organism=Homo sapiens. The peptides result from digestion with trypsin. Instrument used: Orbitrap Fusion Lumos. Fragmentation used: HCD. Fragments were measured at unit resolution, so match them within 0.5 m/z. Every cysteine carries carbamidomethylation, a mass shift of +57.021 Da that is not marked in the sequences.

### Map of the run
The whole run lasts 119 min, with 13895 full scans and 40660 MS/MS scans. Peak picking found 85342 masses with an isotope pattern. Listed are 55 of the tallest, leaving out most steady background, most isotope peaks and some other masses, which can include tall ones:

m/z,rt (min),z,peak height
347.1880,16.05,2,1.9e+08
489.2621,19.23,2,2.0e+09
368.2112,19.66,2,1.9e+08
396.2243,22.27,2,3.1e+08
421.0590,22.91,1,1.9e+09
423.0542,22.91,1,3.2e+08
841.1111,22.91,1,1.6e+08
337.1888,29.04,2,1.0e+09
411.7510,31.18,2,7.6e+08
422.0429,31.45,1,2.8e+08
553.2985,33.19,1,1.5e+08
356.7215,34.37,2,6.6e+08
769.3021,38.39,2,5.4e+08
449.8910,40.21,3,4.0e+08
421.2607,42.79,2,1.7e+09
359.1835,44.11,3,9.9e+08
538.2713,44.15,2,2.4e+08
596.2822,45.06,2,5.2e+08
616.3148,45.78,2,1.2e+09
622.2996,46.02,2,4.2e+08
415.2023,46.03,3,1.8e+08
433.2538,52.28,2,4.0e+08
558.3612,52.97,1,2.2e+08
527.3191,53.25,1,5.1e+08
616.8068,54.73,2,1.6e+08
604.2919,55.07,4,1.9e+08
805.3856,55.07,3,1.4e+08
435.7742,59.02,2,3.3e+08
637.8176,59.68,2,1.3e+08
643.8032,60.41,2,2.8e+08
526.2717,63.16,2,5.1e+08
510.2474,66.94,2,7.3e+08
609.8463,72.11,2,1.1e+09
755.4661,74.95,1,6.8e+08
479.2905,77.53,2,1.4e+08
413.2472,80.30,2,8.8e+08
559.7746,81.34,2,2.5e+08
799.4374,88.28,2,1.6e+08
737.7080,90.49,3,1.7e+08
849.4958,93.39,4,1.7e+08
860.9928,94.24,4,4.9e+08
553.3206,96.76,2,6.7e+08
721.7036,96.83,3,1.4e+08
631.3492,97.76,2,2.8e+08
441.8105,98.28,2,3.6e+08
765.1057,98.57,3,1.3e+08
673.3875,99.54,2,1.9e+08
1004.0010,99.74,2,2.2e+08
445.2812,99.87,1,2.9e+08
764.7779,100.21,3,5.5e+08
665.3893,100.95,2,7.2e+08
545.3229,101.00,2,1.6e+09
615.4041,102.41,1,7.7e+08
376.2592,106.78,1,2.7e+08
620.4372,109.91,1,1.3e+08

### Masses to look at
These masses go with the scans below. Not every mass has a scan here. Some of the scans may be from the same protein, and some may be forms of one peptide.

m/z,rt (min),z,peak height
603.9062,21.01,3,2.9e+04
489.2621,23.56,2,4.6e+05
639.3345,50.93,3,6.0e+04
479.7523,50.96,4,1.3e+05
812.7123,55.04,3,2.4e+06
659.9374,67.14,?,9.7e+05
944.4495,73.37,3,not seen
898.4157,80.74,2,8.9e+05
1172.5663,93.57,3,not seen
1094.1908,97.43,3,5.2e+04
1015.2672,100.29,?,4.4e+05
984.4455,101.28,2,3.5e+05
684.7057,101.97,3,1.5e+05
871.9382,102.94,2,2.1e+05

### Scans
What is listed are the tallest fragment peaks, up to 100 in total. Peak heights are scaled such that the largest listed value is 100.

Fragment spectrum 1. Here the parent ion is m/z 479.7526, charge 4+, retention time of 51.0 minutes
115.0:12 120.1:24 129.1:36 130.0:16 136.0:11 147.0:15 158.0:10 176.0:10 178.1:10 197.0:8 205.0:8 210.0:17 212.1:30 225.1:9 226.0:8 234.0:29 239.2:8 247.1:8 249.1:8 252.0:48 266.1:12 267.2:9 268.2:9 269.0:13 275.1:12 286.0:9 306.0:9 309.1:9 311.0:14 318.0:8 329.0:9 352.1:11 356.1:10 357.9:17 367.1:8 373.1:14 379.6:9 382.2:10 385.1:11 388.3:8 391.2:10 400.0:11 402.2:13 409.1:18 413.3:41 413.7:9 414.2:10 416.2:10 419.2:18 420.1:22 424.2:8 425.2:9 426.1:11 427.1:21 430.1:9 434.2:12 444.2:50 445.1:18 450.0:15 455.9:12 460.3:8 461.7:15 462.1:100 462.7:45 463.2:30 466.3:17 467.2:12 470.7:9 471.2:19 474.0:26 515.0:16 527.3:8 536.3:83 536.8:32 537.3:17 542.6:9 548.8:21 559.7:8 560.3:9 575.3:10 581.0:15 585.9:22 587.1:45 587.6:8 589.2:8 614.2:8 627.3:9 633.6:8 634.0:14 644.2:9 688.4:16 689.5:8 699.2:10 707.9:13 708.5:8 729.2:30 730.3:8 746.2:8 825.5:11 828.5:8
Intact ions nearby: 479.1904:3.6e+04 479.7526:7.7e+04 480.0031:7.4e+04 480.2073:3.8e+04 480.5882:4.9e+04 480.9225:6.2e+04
Top candidate: [+43.0058]-NDTKEDVFVHQTAIKK [0.85]
Protein: Y-box-binding protein 1 (YBX1, P67809) (or a close relative)
Peak assignments:
120.1,immonium F
129.1,y1-18
147.0,y1
158.0,b1
252.0,b4^2
275.1,y2
388.3,y3
413.3,y7^2
462.7,y8^2
536.3,y9^2
560.3,y5
585.9,y10^2
587.1,y15^3
688.4,y6
689.5,y6 13C
707.9,y12^2
746.2,b6
825.5,y7
828.5,b7-17

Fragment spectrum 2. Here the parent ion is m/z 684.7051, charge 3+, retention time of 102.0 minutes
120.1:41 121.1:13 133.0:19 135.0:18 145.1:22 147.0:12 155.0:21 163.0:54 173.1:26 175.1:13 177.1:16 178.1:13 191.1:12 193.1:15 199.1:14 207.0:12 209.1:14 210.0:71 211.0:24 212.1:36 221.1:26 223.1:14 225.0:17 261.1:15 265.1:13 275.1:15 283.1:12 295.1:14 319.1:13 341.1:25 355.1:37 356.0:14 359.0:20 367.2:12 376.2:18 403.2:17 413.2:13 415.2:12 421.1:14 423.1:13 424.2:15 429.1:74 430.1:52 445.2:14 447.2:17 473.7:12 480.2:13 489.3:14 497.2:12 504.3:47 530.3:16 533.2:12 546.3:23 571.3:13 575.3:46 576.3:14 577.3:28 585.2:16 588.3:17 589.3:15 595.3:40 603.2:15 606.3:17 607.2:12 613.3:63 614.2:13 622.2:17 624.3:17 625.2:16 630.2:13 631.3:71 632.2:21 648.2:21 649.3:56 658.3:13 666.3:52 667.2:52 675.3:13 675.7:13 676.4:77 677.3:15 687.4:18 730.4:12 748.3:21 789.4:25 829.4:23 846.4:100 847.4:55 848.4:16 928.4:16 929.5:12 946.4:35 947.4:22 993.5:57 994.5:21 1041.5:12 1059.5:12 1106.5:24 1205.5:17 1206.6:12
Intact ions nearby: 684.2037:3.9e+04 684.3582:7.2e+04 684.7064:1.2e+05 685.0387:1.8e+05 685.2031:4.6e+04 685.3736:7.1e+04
Top candidate: TASPDYLVVLFGITAGATGAK [0.99]
Protein: Epithelial splicing regulatory protein 1 (ESRP1, Q6NXG1)
Peak assignments:
120.1,immonium F
145.1,a2
147.0,y1
155.0,b2-18
173.1,b2
275.1,y3
376.2,y4
424.2,y10^2 or b8^2
447.2,y5
497.2,y11^2
504.3,y6
530.3,b10^2
575.3,y7
576.3,y7 13C
676.4,y8
677.3,y8 13C
730.4,b7-18 or b14-18^2
748.3,b7
789.4,y9
829.4,b8-18
846.4,y10
928.4,b9-18
929.5,b9-18 13C
946.4,b9
947.4,b9 13C
993.5,y11
994.5,y11 13C
1059.5,b10
1106.5,y12

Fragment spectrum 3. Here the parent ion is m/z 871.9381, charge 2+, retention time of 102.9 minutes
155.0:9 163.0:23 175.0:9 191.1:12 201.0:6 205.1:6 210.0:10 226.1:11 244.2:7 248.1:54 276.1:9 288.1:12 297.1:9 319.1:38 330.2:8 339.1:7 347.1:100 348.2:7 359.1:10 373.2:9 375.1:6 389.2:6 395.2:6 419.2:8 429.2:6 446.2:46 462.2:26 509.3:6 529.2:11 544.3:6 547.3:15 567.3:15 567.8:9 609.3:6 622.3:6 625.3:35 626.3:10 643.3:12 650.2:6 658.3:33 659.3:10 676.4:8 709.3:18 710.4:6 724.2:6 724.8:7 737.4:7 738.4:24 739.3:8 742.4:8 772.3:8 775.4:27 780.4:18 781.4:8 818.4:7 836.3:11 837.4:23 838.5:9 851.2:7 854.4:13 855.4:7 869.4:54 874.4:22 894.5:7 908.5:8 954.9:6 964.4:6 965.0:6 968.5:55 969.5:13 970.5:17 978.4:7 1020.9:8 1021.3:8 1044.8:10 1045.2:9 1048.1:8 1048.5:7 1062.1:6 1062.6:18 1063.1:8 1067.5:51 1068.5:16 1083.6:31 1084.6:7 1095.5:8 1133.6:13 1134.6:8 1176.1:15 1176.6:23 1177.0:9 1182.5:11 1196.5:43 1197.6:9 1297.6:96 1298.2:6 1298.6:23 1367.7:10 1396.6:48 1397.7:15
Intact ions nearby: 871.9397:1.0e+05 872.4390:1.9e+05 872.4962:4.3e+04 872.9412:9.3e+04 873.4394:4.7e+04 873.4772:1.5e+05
Top candidate: [+43.0058]-FGVVTEVVMIYDAEK [0.85]
Protein: DAZ-associated protein 1 (DAZAP1, Q96EP5)
Peak assignments:
163.0,a1
191.1,b1
248.1,b2
276.1,y2
319.1,a3
330.2,y3-17
347.1,y3 or b3
429.2,b4-17
446.2,b4
462.2,y4
529.2,b5-18
547.3,b5
625.3,y5
626.3,y5 13C
658.3,b6-18
659.3,b6-18 13C
676.4,b6
738.4,y6
739.3,y6 13C
775.4,b7
869.4,y7
874.4,b8
968.5,y8
969.5,y8 13C
1067.5,y9
1068.5,y9 13C
1196.5,y10
1197.6,y10 13C
1297.6,y11
1396.6,y12
1397.7,y12 13C

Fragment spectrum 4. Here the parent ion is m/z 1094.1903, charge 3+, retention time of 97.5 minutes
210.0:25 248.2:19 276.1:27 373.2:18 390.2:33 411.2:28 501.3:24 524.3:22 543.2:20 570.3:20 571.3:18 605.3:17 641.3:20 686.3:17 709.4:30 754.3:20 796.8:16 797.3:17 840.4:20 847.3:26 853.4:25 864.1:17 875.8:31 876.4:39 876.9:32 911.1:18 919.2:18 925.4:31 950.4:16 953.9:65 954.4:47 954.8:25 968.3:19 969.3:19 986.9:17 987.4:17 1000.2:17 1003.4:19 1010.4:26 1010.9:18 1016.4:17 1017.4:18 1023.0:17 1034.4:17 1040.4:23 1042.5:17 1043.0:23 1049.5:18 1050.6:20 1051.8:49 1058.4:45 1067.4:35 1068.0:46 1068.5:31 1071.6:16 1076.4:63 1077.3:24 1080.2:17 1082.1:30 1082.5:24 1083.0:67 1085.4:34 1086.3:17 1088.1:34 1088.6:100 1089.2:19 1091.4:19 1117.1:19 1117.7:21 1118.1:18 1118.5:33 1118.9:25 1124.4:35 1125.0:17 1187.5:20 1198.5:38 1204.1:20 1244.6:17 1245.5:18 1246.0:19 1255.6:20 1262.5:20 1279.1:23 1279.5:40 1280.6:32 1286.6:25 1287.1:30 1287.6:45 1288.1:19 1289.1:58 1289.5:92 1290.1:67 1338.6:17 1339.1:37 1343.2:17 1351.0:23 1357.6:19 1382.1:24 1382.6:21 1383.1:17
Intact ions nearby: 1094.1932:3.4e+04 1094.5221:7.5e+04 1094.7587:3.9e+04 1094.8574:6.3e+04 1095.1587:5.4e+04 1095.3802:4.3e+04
Top candidate: QFNQSVSNELNIGVGTSFCLCTDGQLHVR [0.99]
Protein: Epithelial splicing regulatory protein 1 (ESRP1, Q6NXG1)
Peak assignments:
248.2,a2
276.1,b2
373.2,b3-17
390.2,b3
411.2,y3
524.3,y4
543.2,y9^2
605.3,b5
686.3,b6-18
709.4,y6
847.3,y14^2
876.4,y15^2
925.4,y8
953.9,y17^2
1010.4,y18^2
1016.4,b9-18
1017.4,b9-17
1034.4,b9
1051.8,y28^3
1068.0,y19^2
1085.4,y9
1086.3,y9 13C
1088.1,parent-18^3
1124.4,y20^2
1198.5,y10
1244.6,b11-17
1246.0,y22^2
1286.6,b23^2
1289.5,y23^2
1339.1,y24^2
1357.6,b12-17
1382.1,y25^2

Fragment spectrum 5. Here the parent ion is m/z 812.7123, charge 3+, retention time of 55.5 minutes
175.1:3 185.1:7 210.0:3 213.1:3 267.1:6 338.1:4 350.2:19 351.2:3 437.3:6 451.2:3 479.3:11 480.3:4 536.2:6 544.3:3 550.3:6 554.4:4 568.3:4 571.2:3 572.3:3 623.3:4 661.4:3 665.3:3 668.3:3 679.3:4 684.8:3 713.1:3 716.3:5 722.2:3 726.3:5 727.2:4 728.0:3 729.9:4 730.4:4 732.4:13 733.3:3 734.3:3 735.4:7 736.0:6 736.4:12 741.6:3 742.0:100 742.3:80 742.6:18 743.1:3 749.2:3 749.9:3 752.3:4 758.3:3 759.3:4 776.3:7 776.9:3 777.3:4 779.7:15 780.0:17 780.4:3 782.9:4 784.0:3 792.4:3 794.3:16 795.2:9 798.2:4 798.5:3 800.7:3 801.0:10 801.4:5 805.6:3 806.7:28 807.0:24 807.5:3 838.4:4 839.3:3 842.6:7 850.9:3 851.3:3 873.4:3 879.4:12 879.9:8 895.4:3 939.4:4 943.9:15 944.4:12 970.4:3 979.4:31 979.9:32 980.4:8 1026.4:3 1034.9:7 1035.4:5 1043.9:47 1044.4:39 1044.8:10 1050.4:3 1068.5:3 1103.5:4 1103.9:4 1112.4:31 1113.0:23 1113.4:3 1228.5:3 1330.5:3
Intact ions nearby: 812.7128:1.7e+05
Top candidate: unassigned

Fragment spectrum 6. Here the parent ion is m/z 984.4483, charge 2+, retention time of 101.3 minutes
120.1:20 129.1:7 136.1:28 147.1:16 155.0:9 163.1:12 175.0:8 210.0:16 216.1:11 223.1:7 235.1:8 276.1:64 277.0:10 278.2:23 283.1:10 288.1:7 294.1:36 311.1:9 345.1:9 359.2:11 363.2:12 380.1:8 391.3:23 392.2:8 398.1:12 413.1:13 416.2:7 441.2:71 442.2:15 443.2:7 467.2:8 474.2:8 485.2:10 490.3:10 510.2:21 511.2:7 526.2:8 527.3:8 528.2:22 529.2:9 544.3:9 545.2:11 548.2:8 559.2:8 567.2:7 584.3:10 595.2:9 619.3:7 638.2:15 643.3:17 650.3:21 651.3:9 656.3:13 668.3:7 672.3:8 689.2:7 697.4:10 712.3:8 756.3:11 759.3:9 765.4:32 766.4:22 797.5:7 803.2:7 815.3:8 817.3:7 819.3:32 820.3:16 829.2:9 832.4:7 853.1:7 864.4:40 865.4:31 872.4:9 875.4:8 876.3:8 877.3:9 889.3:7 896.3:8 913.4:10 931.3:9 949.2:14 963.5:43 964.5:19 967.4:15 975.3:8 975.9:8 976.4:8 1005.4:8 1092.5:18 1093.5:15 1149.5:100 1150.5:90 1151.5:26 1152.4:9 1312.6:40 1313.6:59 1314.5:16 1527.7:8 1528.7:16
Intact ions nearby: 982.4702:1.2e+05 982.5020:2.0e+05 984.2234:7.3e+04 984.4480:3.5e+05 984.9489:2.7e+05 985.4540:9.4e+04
Top candidate: [+43.0058]-SYFSQYGEVVDCVIMK [0.90]
Protein: DAZ-associated protein 1 (DAZAP1, Q96EP5)
Peak assignments:
120.1,immonium F
129.1,y1-18
136.1,immonium Y
147.1,y1
276.1,b2-18
278.2,y2
294.1,b2
391.3,y3
392.2,y3 13C
413.1,a3
441.2,b3
442.2,b3 13C
490.3,y4
510.2,b4-18
511.2,b4-18 13C
528.2,b4
529.2,b4 13C
638.2,b5-18
650.3,y5
651.3,y5 13C
656.3,b5
765.4,y6
819.3,b6
820.3,b6 13C
864.4,y7
876.3,b7
963.5,y8
964.5,y8 13C
975.3,parent-18^2
1005.4,b8
1092.5,y9
1093.5,y9 13C
1149.5,y10
1150.5,y10 13C
1312.6,y11
1527.7,y13

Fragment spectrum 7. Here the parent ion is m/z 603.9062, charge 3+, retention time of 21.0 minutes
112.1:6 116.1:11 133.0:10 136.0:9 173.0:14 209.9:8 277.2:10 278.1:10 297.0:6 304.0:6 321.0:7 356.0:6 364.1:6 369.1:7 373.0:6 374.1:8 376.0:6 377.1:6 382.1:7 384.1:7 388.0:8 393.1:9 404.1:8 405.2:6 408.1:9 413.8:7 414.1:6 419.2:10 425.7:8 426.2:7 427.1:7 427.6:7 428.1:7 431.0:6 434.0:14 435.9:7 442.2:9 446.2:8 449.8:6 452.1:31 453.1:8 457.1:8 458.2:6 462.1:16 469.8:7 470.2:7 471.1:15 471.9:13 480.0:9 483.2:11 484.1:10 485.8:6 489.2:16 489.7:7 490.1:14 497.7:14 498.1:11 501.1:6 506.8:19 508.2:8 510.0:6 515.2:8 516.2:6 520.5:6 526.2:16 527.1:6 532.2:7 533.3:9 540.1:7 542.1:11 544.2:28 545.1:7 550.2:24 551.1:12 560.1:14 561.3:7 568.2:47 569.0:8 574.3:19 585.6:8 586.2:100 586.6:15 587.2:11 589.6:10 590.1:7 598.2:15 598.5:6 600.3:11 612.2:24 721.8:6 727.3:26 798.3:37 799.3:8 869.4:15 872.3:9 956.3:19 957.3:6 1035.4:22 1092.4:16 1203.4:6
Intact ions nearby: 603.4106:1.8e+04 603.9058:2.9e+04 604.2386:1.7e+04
Top candidate: [+43.0058]-STHTHSCSAADCYNR [0.75]
Protein: Shiftless antiviral inhibitor of ribosomal frameshifting protein (SHFL, Q9NUL5), if the peptide is right
Peak assignments:
136.0,immonium Y
364.1,y5^2
369.1,b3
427.6,b7^2
452.1,y3
453.1,y3 13C
470.2,b4
471.1,b8^2
497.7,b9-18^2
506.8,b9^2
533.3,b10-18^2
542.1,b10^2
598.2,parent-18^3
612.2,y4
727.3,y5
798.3,y6
799.3,y6 13C
869.4,y7
956.3,y8
957.3,y8 13C
1203.4,y10

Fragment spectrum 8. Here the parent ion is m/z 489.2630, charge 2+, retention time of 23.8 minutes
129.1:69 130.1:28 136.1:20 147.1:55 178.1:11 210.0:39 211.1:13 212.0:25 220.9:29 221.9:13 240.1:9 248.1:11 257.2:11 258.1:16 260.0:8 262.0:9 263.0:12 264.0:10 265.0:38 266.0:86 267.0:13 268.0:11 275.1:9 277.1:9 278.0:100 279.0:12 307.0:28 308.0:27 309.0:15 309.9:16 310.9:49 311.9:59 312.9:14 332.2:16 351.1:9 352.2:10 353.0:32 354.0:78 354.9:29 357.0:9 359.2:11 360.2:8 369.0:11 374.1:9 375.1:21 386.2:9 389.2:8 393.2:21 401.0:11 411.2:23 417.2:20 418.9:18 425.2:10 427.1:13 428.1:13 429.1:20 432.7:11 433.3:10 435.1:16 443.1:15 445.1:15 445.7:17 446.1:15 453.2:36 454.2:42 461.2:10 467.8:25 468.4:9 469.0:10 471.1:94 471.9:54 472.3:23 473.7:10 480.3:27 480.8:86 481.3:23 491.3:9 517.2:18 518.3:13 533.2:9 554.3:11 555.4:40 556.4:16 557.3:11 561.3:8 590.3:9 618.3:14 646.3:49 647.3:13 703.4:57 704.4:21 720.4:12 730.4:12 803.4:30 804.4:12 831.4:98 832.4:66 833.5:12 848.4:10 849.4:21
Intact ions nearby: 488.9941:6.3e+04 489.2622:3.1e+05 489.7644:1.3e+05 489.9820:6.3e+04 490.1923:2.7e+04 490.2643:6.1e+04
Top candidate: no peptide assigned

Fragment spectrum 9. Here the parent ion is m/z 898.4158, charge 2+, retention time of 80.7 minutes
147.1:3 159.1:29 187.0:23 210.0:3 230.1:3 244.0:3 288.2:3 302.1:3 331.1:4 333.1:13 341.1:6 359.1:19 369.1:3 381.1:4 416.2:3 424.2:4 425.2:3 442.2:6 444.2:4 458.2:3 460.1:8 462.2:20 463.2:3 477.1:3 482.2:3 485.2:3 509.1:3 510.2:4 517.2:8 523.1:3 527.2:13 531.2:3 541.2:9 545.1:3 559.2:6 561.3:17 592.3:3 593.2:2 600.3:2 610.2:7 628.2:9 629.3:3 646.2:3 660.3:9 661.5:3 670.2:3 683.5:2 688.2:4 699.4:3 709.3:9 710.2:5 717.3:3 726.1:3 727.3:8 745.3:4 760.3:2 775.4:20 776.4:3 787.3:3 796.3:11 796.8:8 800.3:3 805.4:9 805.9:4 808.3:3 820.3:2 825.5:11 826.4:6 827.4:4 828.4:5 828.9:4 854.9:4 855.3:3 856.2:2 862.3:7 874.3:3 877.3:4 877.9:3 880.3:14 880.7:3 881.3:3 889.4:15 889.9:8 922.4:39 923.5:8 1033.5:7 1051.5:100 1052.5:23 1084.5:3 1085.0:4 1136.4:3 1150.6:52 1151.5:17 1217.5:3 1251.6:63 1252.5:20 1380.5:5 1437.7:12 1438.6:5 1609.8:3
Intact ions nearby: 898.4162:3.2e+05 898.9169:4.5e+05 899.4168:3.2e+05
Top candidate: SVGDGETVEFDVVEGEK [0.99]
Protein: Y-box-binding protein 1 (YBX1, P67809) (or a close relative)
Peak assignments:
147.1,y1
159.1,a2
187.0,b2
244.0,b3
331.1,a4
333.1,y3
341.1,b4-18
359.1,b4
416.2,b5
444.2,y4-18
462.2,y4
463.2,y4 13C
517.2,a6
527.2,b6-18
545.1,b6
561.3,y5
628.2,b7-18
629.3,b7-18 13C
646.2,b7
660.3,y6
661.5,y6 13C
717.3,a8
727.3,b8-18
745.3,b8
775.4,y7
776.4,y7 13C
796.3,y15-18^2
805.4,y15^2
854.9,y16^2
874.3,b9
889.4,parent-18^2
922.4,y8
923.5,y8 13C
1033.5,y9-18
1051.5,y9
1052.5,y9 13C
1136.4,b11
1150.6,y10
1151.5,y10 13C
1217.5,b12-18
1251.6,y11
1252.5,y11 13C
1380.5,y12
1437.7,y13
1438.6,y13 13C
1609.8,y15

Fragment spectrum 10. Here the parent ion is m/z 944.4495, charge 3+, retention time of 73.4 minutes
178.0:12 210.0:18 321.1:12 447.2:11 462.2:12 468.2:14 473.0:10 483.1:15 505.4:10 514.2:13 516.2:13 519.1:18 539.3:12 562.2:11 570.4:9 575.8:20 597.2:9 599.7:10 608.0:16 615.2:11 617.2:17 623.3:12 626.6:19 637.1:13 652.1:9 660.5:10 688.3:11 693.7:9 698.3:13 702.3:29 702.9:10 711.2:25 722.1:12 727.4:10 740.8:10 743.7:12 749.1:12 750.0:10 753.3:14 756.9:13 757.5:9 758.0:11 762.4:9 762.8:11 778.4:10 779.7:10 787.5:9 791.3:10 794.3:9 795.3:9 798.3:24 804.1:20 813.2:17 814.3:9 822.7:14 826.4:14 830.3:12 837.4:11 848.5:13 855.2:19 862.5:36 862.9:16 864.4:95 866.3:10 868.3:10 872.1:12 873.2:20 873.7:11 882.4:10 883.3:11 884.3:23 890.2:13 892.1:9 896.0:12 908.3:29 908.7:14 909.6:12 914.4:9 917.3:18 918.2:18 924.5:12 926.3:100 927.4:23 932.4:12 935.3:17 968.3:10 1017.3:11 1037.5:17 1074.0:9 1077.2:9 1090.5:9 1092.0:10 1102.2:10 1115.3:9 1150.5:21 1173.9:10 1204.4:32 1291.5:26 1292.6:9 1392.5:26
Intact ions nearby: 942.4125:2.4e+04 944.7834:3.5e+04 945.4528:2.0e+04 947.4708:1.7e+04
Top candidate: [+43.0058]-TVNKHGDEIITSTTSNYETQTFSSK [0.75]
Protein: Pre-mRNA-processing-splicing factor 8 (PRPF8, Q6P2Q9), if the peptide is right
Peak assignments:
321.1,y3
468.2,y4
519.1,b9^2
623.3,b5
791.3,y14^2
795.3,b7
798.3,y7
862.5,b16-18^2
927.4,y8
1017.3,b18^2
1037.5,b9
1090.5,y9
1150.5,b10
1204.4,y10
1291.5,y11
1292.6,y11 13C
1392.5,y12

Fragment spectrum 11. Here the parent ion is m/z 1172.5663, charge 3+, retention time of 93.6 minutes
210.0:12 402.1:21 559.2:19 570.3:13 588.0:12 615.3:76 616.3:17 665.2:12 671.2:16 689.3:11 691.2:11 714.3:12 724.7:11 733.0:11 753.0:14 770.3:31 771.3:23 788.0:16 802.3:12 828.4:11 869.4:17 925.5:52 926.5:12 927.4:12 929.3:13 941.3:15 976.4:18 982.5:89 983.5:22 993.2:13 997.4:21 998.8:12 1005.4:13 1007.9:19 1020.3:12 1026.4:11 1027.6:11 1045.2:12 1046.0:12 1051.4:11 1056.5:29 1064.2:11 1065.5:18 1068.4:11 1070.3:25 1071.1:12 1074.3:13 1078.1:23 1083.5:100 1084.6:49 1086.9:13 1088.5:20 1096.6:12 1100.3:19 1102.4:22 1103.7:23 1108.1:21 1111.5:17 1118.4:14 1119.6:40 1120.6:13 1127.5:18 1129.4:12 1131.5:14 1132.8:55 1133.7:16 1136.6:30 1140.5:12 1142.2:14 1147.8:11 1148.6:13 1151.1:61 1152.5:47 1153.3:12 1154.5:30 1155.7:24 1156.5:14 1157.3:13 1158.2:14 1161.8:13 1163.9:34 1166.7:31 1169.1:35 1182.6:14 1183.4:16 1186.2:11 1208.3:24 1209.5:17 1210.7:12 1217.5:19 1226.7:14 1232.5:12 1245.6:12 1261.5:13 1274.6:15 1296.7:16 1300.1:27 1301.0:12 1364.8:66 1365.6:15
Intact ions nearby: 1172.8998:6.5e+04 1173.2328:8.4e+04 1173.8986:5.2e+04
Top candidate: [+43.0058]-SVGDGETVEFDVVEGEKGAEAANVTGPGGVPVQGSK [0.60]
Protein: Y-box-binding protein 1 (YBX1, P67809), if the peptide is right
Peak assignments:
402.1,b4
615.3,y6
616.3,y6 13C
671.2,b7-18
689.3,b7
714.3,y7
770.3,b8-18
828.4,y9
925.5,y10
926.5,y10 13C
982.5,y11
983.5,y11 13C
1005.4,y22^2
1065.5,y12-18
1083.5,y12
1084.6,y12 13C
1119.6,y24^2
1166.7,parent-18^3
1169.1,y25^2
1182.6,y13
1226.7,y26^2
1296.7,y14
1300.1,y27^2
1364.8,y28^2

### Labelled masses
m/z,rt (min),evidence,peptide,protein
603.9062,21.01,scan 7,[+43.0058]-STHTHSCSAADCYNR (uncertain),"SHFL, if the peptide is right"
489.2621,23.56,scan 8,unlabelled,-
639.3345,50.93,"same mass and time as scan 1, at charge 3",[+43.0058]-NDTKEDVFVHQTAIKK,YBX1 (or a close relative)
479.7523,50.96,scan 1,[+43.0058]-NDTKEDVFVHQTAIKK,YBX1 (or a close relative)
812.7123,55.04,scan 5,unlabelled,-
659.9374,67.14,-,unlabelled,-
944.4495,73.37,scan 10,[+43.0058]-TVNKHGDEIITSTTSNYETQTFSSK (uncertain),"PRPF8, if the peptide is right"
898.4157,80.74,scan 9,SVGDGETVEFDVVEGEK,YBX1 (or a close relative)
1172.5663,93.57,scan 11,[+43.0058]-SVGDGETVEFDVVEGEKGAEAANVTGPGGVPVQGSK (uncertain),"YBX1, if the peptide is right"
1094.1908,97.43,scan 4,QFNQSVSNELNIGVGTSFCLCTDGQLHVR,ESRP1
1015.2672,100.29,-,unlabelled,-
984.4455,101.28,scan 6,[+43.0058]-SYFSQYGEVVDCVIMK,DAZAP1
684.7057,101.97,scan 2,TASPDYLVVLFGITAGATGAK,ESRP1
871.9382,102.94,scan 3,[+43.0058]-FGVVTEVVMIYDAEK,DAZAP1

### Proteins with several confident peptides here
- Scans 1 and 9: 2 peptides of Y-box-binding protein 1 (YBX1, P67809). These scans cover residues 78-93 and 102-118 of its 324 residues. Each could also come from a close relative. Scan 11 may belong here too.
- Scans 2 and 4: 2 peptides of Epithelial splicing regulatory protein 1 (ESRP1, Q6NXG1). These scans cover residues 2-22 and 87-115 of its 681 residues.
- Scans 3 and 6: 2 peptides of DAZ-associated protein 1 (DAZAP1, Q96EP5). These scans cover residues 28-43 and 136-150 of its 407 residues.